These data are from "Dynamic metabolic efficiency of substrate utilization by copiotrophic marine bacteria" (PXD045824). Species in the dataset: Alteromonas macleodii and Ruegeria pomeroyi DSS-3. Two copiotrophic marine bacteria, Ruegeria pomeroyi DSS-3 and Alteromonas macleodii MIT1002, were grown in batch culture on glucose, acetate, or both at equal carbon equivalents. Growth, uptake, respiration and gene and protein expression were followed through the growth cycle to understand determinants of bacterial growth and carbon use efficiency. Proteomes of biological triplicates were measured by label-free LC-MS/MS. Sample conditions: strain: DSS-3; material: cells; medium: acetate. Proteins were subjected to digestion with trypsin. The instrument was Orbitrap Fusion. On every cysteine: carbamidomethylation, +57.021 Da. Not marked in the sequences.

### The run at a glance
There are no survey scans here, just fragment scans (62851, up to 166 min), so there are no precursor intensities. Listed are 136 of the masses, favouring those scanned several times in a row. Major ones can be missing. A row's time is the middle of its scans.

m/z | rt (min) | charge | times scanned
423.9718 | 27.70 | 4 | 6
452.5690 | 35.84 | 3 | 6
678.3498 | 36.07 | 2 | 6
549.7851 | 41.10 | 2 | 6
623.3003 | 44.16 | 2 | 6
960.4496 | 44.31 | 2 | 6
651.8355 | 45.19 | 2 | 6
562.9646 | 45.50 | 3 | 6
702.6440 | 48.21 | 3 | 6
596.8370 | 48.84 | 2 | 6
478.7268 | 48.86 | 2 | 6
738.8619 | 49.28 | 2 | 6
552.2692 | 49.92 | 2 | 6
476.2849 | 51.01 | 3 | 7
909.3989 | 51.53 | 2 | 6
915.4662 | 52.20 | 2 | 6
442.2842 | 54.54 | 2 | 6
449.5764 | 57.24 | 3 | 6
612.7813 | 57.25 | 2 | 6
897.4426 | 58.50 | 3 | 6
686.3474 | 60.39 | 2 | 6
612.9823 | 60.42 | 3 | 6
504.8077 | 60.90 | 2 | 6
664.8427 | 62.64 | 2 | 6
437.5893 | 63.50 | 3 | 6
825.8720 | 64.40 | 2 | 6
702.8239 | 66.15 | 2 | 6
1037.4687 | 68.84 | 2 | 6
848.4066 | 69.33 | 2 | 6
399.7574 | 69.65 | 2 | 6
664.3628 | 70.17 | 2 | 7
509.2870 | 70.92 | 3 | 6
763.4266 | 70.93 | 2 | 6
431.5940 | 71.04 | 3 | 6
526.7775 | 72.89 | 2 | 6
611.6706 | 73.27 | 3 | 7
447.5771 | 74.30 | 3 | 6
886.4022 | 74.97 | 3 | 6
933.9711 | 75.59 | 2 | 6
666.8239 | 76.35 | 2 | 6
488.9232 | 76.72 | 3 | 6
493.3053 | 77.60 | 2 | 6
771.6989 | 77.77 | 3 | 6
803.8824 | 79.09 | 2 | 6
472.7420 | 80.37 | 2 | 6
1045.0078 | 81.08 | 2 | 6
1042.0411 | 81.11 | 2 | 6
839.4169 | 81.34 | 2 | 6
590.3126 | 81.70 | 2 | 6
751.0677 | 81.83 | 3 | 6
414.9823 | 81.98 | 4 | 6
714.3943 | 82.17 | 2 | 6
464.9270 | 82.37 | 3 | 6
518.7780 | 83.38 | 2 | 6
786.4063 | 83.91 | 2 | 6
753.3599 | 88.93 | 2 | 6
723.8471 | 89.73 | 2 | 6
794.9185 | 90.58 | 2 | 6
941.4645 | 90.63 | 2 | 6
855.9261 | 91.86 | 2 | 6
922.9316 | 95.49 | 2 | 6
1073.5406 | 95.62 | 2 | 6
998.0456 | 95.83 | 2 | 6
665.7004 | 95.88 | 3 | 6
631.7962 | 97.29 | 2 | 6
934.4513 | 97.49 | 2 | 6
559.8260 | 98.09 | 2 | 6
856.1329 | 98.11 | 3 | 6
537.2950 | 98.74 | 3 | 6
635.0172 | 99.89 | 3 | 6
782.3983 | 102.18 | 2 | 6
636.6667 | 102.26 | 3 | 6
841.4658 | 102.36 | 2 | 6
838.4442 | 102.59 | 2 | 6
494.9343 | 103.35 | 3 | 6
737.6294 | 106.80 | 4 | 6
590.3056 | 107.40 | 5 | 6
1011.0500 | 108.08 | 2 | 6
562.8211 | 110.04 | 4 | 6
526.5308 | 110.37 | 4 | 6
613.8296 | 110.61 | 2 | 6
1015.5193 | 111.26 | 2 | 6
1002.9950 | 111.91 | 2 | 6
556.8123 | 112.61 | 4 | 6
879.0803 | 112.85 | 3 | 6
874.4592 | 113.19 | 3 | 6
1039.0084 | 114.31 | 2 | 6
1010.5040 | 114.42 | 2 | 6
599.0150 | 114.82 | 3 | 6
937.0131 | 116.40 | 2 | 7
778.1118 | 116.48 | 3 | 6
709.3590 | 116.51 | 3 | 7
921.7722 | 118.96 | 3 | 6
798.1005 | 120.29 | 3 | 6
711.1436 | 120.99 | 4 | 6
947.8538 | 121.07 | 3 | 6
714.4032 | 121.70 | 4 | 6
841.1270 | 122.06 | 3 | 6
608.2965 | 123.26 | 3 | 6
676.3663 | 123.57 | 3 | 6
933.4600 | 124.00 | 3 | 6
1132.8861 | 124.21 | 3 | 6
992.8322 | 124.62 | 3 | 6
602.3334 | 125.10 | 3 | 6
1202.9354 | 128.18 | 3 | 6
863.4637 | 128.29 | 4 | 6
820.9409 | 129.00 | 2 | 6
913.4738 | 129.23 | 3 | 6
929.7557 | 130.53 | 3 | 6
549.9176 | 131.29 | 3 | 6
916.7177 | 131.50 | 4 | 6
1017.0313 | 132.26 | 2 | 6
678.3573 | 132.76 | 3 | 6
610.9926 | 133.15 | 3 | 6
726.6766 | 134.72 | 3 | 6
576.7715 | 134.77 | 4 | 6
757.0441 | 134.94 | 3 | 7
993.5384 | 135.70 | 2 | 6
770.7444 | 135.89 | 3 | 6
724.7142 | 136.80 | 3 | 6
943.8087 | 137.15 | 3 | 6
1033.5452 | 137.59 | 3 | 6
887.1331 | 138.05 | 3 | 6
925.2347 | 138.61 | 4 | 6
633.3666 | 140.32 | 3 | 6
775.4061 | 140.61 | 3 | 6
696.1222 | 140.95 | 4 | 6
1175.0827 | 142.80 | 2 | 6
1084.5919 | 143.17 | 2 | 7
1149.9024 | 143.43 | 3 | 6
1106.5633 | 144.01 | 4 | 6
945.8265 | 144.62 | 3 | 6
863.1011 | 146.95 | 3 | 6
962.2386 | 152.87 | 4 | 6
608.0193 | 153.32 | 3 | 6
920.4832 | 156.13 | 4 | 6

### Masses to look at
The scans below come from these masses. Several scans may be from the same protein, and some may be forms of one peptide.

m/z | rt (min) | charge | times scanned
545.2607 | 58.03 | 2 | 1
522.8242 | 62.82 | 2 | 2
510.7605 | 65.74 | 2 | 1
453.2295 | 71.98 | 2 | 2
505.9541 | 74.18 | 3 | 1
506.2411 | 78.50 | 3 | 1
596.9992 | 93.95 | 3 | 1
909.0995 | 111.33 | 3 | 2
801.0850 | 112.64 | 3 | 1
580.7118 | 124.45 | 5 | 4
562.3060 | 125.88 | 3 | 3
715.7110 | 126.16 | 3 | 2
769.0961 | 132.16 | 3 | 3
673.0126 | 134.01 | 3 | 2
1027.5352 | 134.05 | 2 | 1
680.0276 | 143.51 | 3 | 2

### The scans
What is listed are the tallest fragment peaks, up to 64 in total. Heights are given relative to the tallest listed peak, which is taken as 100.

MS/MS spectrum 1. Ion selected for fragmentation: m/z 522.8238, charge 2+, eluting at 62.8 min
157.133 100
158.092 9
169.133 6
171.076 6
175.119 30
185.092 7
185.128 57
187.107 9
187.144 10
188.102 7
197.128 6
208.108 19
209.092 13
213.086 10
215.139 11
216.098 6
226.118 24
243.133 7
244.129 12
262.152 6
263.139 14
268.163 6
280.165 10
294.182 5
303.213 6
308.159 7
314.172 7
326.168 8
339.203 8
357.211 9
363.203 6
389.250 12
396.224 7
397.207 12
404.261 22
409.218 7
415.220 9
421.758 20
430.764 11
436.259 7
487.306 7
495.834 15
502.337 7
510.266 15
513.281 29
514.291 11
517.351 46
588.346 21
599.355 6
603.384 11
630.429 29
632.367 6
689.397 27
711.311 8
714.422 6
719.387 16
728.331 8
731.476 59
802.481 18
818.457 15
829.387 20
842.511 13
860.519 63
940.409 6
Rank 1: ALETILTRK
Assignment confidence: 99%
From: nitrile hydratase (nthA, Q5LTU8)
Fragment matches:
y2 303.21
y3 404.26
y5 630.43
y6 731.48
y7 860.52
y7²⁺ 430.76
y8²⁺ 487.31
b2 185.13
b3 314.17
b4 415.22
y7-H2O 842.51
y7-H2O²⁺ 421.76
b4-H2O 397.21
a2 157.13
internal TI-CO 187.14
internal TI-H2O 197.13
internal TI 215.14
internal LE 243.13
Further peaks fit a co-eluting peptide: DKIGPVAAFK/2 at m/z 523.31, with b2 244.13, y2 294.18, b3 357.21, y4 436.26, y7 689.40, y8 802.48

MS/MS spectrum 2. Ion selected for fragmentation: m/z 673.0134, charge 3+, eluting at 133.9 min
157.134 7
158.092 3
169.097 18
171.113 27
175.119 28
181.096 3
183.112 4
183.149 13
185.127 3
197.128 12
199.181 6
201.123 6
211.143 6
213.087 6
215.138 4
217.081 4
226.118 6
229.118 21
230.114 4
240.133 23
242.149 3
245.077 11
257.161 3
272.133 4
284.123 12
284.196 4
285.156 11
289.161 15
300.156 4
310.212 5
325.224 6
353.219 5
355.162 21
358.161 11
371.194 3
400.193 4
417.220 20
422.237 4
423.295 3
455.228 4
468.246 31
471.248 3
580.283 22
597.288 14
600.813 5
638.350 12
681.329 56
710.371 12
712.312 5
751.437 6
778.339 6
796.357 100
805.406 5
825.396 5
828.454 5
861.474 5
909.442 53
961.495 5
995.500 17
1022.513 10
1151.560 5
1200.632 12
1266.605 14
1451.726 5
Rank 1: GLIDPAALDEIIDTYQNR
Assignment confidence: 99%
From: nitrile hydratase (nthA, Q5LTU8)
Fragment matches:
y1 175.12
y2 289.16
y3 417.22
y4 580.28
y5 681.33
y6 796.36
y7 909.44
y7²⁺ 455.23
y9 1151.56
y10 1266.61
b2 171.11
b3 284.20
b7 638.35
b8 751.44
b10 995.50
y1-NH3 158.09
y2-NH3 272.13
y3-NH3 400.19
y6-H2O 778.34
internal AL-CO 157.13
internal PA 169.10
internal AL 185.13
internal ID-CO 201.12
internal DP 213.09
internal DT 217.08
internal ID 229.12
internal PAA 240.13
internal DE 245.08
internal DPA 284.12
internal ALD 300.16
internal PAAL 353.22
internal DPAA 355.16
internal LDE 358.16
internal AALD 371.19
internal PAALD 468.25
internal LDEI 471.25
internal PAALDE 597.29

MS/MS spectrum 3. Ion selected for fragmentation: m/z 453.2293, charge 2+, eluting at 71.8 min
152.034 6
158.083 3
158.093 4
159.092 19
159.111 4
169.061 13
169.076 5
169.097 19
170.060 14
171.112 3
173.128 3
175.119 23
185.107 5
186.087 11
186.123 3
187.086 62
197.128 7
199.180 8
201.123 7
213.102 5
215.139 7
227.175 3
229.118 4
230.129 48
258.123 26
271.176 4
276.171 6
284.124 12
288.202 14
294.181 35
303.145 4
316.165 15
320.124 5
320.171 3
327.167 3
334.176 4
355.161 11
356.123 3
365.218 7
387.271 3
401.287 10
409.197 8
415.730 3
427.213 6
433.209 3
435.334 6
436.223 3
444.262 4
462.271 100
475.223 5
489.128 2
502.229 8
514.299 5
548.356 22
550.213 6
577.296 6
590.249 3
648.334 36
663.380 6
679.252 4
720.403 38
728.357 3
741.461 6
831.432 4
Rank 1: AWADPAFK
Assignment confidence: 99%
From: nitrile hydratase (nthA, Q5LTU8)
Fragment matches:
y2 294.18
y3 365.22
y4 462.27
y5 577.30
y6 648.33
b2 258.12
y2-H2O 276.17
y4-H2O 444.26
y7-NH3²⁺ 409.20
a2 230.13
internal ADP 284.12
internal PAF 316.17
internal ADPA 355.16
W immonium 159.09

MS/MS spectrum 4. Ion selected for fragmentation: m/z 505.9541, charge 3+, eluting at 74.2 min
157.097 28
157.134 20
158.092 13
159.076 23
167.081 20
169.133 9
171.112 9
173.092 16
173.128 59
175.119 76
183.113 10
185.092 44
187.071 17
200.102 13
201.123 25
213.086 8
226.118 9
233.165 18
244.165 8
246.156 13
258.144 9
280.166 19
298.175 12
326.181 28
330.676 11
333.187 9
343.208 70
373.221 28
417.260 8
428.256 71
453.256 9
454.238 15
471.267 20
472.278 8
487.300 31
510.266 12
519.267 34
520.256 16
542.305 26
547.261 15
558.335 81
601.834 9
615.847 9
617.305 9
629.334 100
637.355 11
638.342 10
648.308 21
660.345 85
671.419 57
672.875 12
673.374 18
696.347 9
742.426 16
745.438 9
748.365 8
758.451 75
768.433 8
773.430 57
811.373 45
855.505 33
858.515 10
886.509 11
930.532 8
Rank 1: LFRQDLLSAQPAR selected as M+1
Assignment confidence: 99%
From: Cytochrome P450 family protein (SPO1898, Q5LS71)
Fragment matches:
y1 175.12
y2 246.16
y3 343.21
y4 471.27
y5 542.31
y6 629.33
y7 742.43
y8 855.51
y8²⁺ 428.26
b3 417.26
b5 660.35
b5²⁺ 330.68
b6 773.43
b7 886.51
y1-NH3 158.09
y3-NH3 326.18
y4-H2O 453.26
y4-NH3 454.24
a2 233.17
a6 745.44
a7 858.52
internal SA 159.08
internal LS-CO 173.13
internal LS-H2O 183.11
internal AQ 200.10
internal LS 201.12
internal QP 226.12
internal FRQD 547.26

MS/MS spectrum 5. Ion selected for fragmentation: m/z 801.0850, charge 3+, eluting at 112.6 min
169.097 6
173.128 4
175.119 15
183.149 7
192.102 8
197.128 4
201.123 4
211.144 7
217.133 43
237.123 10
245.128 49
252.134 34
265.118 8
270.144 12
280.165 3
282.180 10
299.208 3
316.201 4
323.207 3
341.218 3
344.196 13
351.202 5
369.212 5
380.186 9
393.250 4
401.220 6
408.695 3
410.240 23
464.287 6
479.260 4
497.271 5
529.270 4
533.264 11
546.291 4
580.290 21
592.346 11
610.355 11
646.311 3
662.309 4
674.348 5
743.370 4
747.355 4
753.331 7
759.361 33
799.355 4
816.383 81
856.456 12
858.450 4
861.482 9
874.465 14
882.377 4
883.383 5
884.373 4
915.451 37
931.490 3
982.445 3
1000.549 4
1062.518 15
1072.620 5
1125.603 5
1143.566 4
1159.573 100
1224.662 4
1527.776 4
Rank 1: YTPLAQSLPATVPFVGPETQER
Assignment confidence: 99%
From: Aminotransferase, classes I and II (SPO3027, Q5LP25)
Fragment matches:
y1 175.12
y4 533.26
y5 662.31
y6 759.36
y6²⁺ 380.19
y7 816.38
y7²⁺ 408.70
y8 915.45
y9 1062.52
y10 1159.57
y10²⁺ 580.29
y14 1527.78
b2 265.12
b5 546.29
b6 674.35
b8 874.47
y7-NH3 799.36
b7-H2O 743.37
b8-H2O 856.46
b12-H2O 1224.66
a2 237.12
internal PA 169.10
internal SL-CO 173.13
internal PL-CO 183.15
internal VP 197.13
internal SL 201.12
internal PL 211.14
internal PF-CO 217.13
internal PF 245.13
internal PAT-H2O 252.13
internal PAT 270.14
internal PLA 282.18
internal VPF 344.20
internal SLPA 369.21
internal PFVG 401.22
internal PLAQ 410.24
internal PLAQS 497.27
internal PLAQSL 610.36

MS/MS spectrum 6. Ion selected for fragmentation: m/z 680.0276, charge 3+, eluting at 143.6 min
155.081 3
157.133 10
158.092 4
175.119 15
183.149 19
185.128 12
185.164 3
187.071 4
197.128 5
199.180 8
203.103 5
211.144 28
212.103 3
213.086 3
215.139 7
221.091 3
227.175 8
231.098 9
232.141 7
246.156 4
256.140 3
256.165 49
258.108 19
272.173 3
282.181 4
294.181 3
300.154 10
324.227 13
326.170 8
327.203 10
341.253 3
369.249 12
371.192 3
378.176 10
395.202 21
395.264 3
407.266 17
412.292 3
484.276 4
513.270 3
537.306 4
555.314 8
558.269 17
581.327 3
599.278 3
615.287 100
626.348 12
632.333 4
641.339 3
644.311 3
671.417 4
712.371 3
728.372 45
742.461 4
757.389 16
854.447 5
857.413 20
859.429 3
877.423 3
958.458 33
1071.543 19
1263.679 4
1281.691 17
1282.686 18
Rank 1: AALLADAMPLLTELGYYGR
Assignment confidence: 99%
From: nitrile hydratase (nthA, Q5LTU8)
Fragment matches:
y1 175.12
y2 232.14
y3 395.20
y4 558.27
y5 615.29
y6 728.37
y7 857.41
y8 958.46
y9 1071.54
y11 1281.69
y11²⁺ 641.34
b3 256.17
b4 369.25
b6 555.31
b7 626.35
b8 757.39
b9 854.45
y1-NH3 158.09
y3-NH3 378.18
y11-H2O 1263.68
y11-H2O²⁺ 632.33
b6-H2O 537.31
a4 341.25
internal AL-CO 157.13
internal PL-CO 183.15
internal AL 185.13
internal AD 187.07
internal LT-H2O 197.13
internal LL-CO 199.18
internal TE-CO 203.10
internal PL 211.14
internal TE-H2O 213.09
internal LT 215.14
internal GY 221.09
internal LL 227.18
internal TE 231.10
internal ADA 258.11
internal LAD 300.15
internal PLL 324.23
internal LADA 371.19
y11 M+1 1282.69

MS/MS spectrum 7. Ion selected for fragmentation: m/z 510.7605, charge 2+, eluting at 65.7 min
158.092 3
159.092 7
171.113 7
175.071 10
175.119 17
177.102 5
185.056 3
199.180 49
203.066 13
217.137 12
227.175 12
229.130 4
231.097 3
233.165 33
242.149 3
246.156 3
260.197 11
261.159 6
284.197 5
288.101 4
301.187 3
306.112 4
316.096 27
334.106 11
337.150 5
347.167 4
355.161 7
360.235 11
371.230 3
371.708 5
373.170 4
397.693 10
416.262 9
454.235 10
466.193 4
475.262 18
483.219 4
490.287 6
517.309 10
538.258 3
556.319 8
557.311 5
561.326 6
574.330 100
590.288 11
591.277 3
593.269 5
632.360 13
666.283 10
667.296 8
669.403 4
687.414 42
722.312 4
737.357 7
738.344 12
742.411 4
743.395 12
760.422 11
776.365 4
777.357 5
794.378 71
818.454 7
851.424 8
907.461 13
Rank 1: DSMIGTGLAR
Assignment confidence: 99%
From: nitrile hydratase (nthA, Q5LTU8)
Fragment matches:
y1 175.12
y2 246.16
y4 416.26
y5 517.31
y6 574.33
y7 687.41
y8 818.45
b2 203.07
b3 334.11
y1-NH3 158.09
y2-NH3 229.13
y6-H2O 556.32
y7-H2O 669.40
b2-H2O 185.06
b3-H2O 316.10
a2 175.07
a3 306.11
internal GLA 242.15
Further peaks fit a co-eluting peptide: LLGFDDRGK/2 at m/z 510.78, with b2 227.18, b3 284.20, y3 360.24, y4 475.26, y5 590.29, y6 737.36, y7 794.38, y8 907.46

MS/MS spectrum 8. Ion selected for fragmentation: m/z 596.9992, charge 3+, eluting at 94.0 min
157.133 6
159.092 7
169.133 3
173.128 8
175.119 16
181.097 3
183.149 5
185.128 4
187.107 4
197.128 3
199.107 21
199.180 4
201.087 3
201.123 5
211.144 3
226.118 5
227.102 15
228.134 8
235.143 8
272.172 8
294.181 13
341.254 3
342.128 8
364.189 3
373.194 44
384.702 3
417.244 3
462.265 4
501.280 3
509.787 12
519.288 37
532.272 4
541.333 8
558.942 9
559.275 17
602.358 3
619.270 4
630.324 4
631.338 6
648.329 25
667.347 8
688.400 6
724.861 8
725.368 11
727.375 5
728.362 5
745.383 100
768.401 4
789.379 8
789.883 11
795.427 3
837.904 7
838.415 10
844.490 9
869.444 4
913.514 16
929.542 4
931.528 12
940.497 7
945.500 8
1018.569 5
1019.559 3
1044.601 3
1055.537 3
Rank 1: KVLAEFGVSLPEGTSVR
Assignment confidence: 99%
From: nitrile hydratase (nthA, Q5LTU8)
Fragment matches:
y1 175.12
y4 462.27
y5 519.29
y6 648.33
y7 745.38
y7²⁺ 373.19
y9 945.50
b3 341.25
b5 541.33
b6 688.40
b8 844.49
b9 931.53
b10 1044.60
y5-H2O 501.28
y6-H2O 630.32
y7-H2O 727.38
y7-NH3 728.36
y7-H2O²⁺ 364.19
b2-NH3 211.14
b9-H2O 913.51
internal LA-CO 157.13
internal SL-CO 173.13
internal LA 185.13
internal VS 187.11
internal PE-CO 199.11
internal AE 201.09
internal SL 201.12
internal PE 227.10

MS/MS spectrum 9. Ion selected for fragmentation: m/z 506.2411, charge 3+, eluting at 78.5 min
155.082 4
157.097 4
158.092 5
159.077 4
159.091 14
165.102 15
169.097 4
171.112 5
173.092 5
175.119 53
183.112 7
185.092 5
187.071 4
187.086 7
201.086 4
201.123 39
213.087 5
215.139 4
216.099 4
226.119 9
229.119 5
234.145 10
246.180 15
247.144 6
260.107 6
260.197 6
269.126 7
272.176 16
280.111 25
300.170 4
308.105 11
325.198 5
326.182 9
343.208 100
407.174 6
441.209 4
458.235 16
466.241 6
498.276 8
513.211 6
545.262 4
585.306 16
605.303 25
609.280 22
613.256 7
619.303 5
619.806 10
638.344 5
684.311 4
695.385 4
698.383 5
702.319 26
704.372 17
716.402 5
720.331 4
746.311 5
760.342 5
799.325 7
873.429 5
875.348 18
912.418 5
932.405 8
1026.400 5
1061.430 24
Rank 1: LWERPDDFDPAR
Assignment confidence: 90%
From: Cytochrome P450 family protein (SPO1898, Q5LS71)
Fragment matches:
y1 175.12
y3 343.21
y4 458.24
y5 605.30
y6 720.33
y8 932.41
y10²⁺ 609.28
y11²⁺ 702.32
b2 300.17
b7 912.42
y1-NH3 158.09
y3-H2O 325.20
y3-NH3 326.18
y4-NH3 441.21
a2 272.18
internal PA 169.10
internal PD-CO 185.09
internal PD 213.09
W immonium 159.09

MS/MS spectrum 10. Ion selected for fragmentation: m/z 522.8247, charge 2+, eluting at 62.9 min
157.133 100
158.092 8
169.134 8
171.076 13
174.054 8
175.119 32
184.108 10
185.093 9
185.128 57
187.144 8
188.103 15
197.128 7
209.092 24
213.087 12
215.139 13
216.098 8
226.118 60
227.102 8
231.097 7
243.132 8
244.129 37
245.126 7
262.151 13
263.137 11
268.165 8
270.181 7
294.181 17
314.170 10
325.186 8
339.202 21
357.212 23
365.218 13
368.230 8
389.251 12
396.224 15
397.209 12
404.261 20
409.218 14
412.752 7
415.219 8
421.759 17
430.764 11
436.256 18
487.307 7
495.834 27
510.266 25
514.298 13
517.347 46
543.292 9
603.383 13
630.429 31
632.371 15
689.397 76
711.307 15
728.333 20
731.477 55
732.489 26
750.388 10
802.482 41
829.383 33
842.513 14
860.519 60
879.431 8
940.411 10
The same precursor as scan 1 and at about the same time. Recurring here: scan 1's b3, b4, y3, y5, y6, y7, y7²⁺ and y8²⁺.
Rank 1: ALETILTRK
Assignment confidence: 99%
From: nitrile hydratase (nthA, Q5LTU8)
Fragment matches:
y3 404.26
y4 517.35
y5 630.43
y6 731.48
y7 860.52
y7²⁺ 430.76
y8²⁺ 487.31
b2 185.13
b3 314.17
b4 415.22
y7-H2O 842.51
y7-H2O²⁺ 421.76
b4-H2O 397.21
a2 157.13
Further peaks fit a co-eluting peptide: DKIGPVAAFK/2 at m/z 523.31, with b2 244.13, y2 294.18, b3 357.21, y3 365.22, y4 436.26, y6 632.37, y7 689.40, y8 802.48

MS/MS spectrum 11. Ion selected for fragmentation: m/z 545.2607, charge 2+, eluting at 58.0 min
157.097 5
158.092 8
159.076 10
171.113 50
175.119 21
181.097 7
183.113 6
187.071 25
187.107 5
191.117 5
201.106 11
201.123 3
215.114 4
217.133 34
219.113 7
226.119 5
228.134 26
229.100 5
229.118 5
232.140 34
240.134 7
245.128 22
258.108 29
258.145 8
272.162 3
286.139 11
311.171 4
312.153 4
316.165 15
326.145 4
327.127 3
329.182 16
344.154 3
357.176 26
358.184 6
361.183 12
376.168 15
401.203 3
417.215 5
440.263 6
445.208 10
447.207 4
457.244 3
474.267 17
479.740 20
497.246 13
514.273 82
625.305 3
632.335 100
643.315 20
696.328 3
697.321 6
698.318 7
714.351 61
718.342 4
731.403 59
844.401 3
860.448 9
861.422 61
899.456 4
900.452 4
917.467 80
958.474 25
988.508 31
Rank 1: MPFAEPQNR
Assignment confidence: 99%
From: Aminotransferase, classes I and II (SPO3027, Q5LP25)
Fragment matches:
y1 175.12
y4 514.27
y5 643.32
y6 714.35
y7 861.42
y8 958.47
y8²⁺ 479.74
b2 229.10
b3 376.17
b4 447.21
y1-NH3 158.09
y4-NH3 497.25
y5-H2O 625.31
y6-NH3 697.32
y7-NH3 844.40
a2 201.11
internal PFA 316.17
internal PFAE 445.21
Further peaks fit a co-eluting peptide: VAGEVSALEGR/2 at m/z 544.29, with b2 171.11, b3 228.13, y2 232.14, b4 357.18, y3 361.18, y4 474.27, y6 632.34, y7 731.40, y8 860.45, y9 917.47, y10 988.51

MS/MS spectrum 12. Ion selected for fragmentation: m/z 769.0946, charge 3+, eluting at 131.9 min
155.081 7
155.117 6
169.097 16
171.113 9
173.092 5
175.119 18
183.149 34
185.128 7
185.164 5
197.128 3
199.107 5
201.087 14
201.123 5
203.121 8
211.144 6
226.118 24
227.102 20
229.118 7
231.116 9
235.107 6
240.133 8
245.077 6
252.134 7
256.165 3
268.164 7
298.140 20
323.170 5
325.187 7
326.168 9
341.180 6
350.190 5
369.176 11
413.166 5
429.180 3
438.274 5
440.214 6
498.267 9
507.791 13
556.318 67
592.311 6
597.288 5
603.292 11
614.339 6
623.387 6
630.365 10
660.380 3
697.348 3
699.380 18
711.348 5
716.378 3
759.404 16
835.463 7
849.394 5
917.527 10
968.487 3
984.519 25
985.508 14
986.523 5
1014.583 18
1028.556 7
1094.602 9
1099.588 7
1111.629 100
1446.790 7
Rank 1: LAAFQVEPQPIPPGSLMQLIR
Assignment confidence: 99%
From: Class I SAM-dependent methyltransferase (SPO2022, Q5LRV1)
Fragment matches:
y1 175.12
y5 660.38
y8 917.53
y9 1014.58
y9²⁺ 507.79
y10 1111.63
y10²⁺ 556.32
b2 185.13
b3 256.17
b6 630.37
b7 759.40
b9 984.52
y10-NH3 1094.60
internal PG 155.08
internal PI-CO 183.15
internal EP-CO 199.11
internal SL 201.12
internal PI 211.14
internal PQ 226.12
internal EP 227.10
internal VE 229.12
internal PPG 252.13
internal PQP 323.17

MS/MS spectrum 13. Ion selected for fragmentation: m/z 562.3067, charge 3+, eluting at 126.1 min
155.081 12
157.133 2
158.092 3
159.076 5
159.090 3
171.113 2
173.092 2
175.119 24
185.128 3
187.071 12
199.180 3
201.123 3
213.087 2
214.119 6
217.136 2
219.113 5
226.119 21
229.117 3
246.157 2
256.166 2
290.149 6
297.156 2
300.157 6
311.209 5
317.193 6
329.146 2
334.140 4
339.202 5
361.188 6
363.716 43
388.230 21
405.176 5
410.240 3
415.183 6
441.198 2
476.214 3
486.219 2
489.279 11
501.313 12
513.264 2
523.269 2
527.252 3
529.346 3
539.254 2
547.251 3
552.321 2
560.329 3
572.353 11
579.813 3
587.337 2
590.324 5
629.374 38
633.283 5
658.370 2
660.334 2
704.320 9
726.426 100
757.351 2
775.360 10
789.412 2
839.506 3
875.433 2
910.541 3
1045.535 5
Rank 1: ADLDAFAAALPGALAAAR
Assignment confidence: 99%
From: Aminotransferase, classes I and II (SPO3027, Q5LP25)
Fragment matches:
y1 175.12
y2 246.16
y3 317.19
y4 388.23
y5 501.31
y6 572.35
y7 629.37
y8 726.43
y8²⁺ 363.72
y9 839.51
y10 910.54
b2 187.07
b3 300.16
b4 415.18
b5 486.22
b6 633.28
b7 704.32
b8 775.36
y1-NH3 158.09
b8-H2O 757.35
a2 159.08
internal PG 155.08
internal AL-CO 157.13
internal AL 185.13
internal DL-CO 201.12
internal AAA 214.12
internal AF 219.11
internal PGA 226.12
internal DL 229.12
internal AAL 256.17
internal AFA 290.15
internal DAF 334.14
internal ALPG 339.20
internal AFAA 361.19
internal DAFA 405.18
internal PGALA 410.24

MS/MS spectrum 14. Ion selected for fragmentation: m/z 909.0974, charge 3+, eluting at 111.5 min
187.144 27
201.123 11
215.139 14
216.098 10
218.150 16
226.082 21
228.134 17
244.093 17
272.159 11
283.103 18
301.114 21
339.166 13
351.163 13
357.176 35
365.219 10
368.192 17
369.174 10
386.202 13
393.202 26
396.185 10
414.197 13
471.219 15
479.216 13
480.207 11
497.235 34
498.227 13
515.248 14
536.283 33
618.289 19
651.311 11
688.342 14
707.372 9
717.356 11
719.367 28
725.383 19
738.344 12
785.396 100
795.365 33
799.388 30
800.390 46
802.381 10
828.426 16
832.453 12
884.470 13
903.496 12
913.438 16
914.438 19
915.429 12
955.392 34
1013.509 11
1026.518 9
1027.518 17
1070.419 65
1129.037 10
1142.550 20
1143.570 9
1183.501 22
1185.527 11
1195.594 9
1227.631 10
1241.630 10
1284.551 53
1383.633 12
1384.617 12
Rank 1: ENGLTPLPSATNFVTIDCGSDGNFAK
Assignment confidence: 99%
From: Aminotransferase, classes I and II (SPO3027, Q5LP25)
Fragment matches:
y2 218.15
y3 365.22
y5 536.28
y6 651.31
y7 738.34
y8 795.37
y9 955.39
y10 1070.42
y11 1183.50
y12 1284.55
y13 1383.63
b2 244.09
b3 301.11
b4 414.20
b5 515.25
b7 725.38
b12 1195.59
y2-NH3 201.12
b2-H2O 226.08
b3-H2O 283.10
b4-H2O 396.19
b5-H2O 497.24
b7-H2O 707.37
a2 216.10
a4 386.20
internal LT-CO 187.14
internal LT 215.14
internal GLT 272.16
internal PSAT 357.18
internal PSATN 471.22
internal PSATNF 618.29

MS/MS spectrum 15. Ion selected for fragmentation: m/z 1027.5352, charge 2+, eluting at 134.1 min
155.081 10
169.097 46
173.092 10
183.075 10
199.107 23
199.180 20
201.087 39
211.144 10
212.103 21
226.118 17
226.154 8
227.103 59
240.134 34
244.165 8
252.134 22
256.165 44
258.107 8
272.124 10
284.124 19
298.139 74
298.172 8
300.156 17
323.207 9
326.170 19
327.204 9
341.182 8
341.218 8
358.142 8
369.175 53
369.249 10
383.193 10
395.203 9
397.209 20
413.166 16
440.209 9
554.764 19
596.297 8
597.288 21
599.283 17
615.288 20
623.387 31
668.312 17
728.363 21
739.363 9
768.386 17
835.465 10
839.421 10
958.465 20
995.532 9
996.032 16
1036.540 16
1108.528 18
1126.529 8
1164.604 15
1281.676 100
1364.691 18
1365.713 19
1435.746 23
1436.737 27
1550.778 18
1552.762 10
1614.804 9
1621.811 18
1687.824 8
Relative to scan 6, this peptide measures about 15.99 Da heavier. Shared peaks include scan 6's b3, b4, y3, y5, y6, y8 and y11.
Rank 1: AALLADAM[Oxidation]PLLTELGYYGR
Assignment confidence: 90%
From: nitrile hydratase (nthA, Q5LTU8)
Fragment matches:
y3 395.20
y5 615.29
y6 728.36
y8 958.47
y11 1281.68
y14 1614.80
b3 256.17
b4 369.25
y14-CH4SO 1550.78
y15-CH4SO 1621.81
precursor-CH4SO²⁺ 995.53
precursor-CH4SO²⁺ M+1 996.03

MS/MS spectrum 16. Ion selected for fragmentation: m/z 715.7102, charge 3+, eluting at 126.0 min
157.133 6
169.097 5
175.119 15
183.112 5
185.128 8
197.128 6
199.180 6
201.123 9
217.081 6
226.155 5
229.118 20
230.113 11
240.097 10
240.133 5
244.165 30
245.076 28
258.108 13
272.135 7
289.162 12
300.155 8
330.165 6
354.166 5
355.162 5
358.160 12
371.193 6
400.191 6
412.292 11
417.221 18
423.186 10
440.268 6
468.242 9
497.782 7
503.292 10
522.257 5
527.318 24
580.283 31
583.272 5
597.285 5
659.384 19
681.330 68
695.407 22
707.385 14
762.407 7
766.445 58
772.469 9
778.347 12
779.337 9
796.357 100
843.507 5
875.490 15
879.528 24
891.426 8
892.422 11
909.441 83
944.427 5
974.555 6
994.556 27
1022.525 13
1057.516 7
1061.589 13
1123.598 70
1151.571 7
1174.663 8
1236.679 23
Relative to scan 2, this peptide measures about 128.09 Da heavier. The peaks in common include scan 2's y1, y2, y3, y4, y5, y6, y7 and y9. Moved by the same mass: that scan's b3 to 412.29 (b4 here), b7 to 766.45 (b8 here), b8 to 879.53 (b9 here), b10 to 1123.60 (b11 here).
Rank 1: KGLIDPAALDEIIDTYQNR
Assignment confidence: 99%
From: nitrile hydratase (nthA, Q5LTU8)
Fragment matches:
y1 175.12
y2 289.16
y3 417.22
y4 580.28
y5 681.33
y6 796.36
y7 909.44
y8 1022.53
y9 1151.57
b4 412.29
b5 527.32
b7 695.41
b8 766.45
b9 879.53
b9²⁺ 440.27
b10 994.56
b10²⁺ 497.78
b11 1123.60
b12 1236.68
y2-NH3 272.14
y3-NH3 400.19
y6-H2O 778.35
y6-NH3 779.34
y7-H2O 891.43
y7-NH3 892.42
b2-NH3 169.10
internal AL-CO 157.13
internal AL 185.13
internal ID-CO 201.12
internal DT 217.08
internal ID 229.12
internal PAA 240.13
internal DE 245.08
internal ALD 300.16
internal IDT 330.17
internal DPAA 355.16
internal LDE 358.16
internal AALD 371.19
internal PAALD 468.24
internal PAALDE 597.29

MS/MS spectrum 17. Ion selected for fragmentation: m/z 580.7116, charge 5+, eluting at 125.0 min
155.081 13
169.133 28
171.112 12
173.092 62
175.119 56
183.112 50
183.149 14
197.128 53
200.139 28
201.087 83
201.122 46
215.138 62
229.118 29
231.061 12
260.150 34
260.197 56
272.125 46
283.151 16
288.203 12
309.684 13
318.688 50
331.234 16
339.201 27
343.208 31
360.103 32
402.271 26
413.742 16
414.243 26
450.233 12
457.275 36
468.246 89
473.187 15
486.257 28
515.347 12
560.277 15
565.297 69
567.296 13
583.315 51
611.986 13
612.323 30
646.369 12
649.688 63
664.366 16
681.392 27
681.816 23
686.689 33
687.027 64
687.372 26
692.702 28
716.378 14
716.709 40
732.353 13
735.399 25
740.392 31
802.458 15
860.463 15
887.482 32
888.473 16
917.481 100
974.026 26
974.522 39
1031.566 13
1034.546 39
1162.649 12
Rank 1: unknown

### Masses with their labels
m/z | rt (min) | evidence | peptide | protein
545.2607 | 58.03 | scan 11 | MPFAEPQNR | Aminotransferase, classes I and II (Q5LP25)
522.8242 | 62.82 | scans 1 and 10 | ALETILTRK | nthA
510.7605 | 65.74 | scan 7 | DSMIGTGLAR | nthA
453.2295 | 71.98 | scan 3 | AWADPAFK | nthA
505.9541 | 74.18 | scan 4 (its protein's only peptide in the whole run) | LFRQDLLSAQPAR selected as M+1 | Cytochrome P450 family protein (Q5LS71) (rests on one peptide)
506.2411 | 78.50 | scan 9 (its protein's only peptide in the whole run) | LWERPDDFDPAR | Cytochrome P450 family protein (Q5LS71) (rests on one peptide)
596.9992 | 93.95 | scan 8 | KVLAEFGVSLPEGTSVR | nthA
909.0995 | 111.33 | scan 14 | ENGLTPLPSATNFVTIDCGSDGNFAK | Aminotransferase, classes I and II (Q5LP25)
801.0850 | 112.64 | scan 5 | YTPLAQSLPATVPFVGPETQER | Aminotransferase, classes I and II (Q5LP25)
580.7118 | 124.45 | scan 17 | unassigned | -
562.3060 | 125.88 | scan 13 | ADLDAFAAALPGALAAAR | Aminotransferase, classes I and II (Q5LP25)
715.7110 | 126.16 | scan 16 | KGLIDPAALDEIIDTYQNR | nthA
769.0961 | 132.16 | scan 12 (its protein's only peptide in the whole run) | LAAFQVEPQPIPPGSLMQLIR | Class I SAM-dependent methyltransferase (Q5LRV1) (rests on one peptide)
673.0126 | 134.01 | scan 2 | GLIDPAALDEIIDTYQNR | nthA
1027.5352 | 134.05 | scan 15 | AALLADAM[Oxidation]PLLTELGYYGR | nthA
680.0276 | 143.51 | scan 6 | AALLADAMPLLTELGYYGR | nthA

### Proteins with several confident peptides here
- Scans 1, 2, 3, 6, 7, 8, 10, 15 and 16: 7 peptides of nitrile hydratase (nthA, Q5LTU8). These scans cover residues 23-49, 62-88, 141-157 and 192-201 of its 204 residues.
- Scans 4 and 9: 2 peptides of Cytochrome P450 family protein (SPO1898, Q5LS71). These scans cover residues 21-33 and 363-374 of its 450 residues.
- Scans 5, 11, 13 and 14: 4 peptides of Aminotransferase, classes I and II (SPO3027, Q5LP25). These scans cover residues 18-39, 304-329, 344-352 and 362-379 of its 380 residues.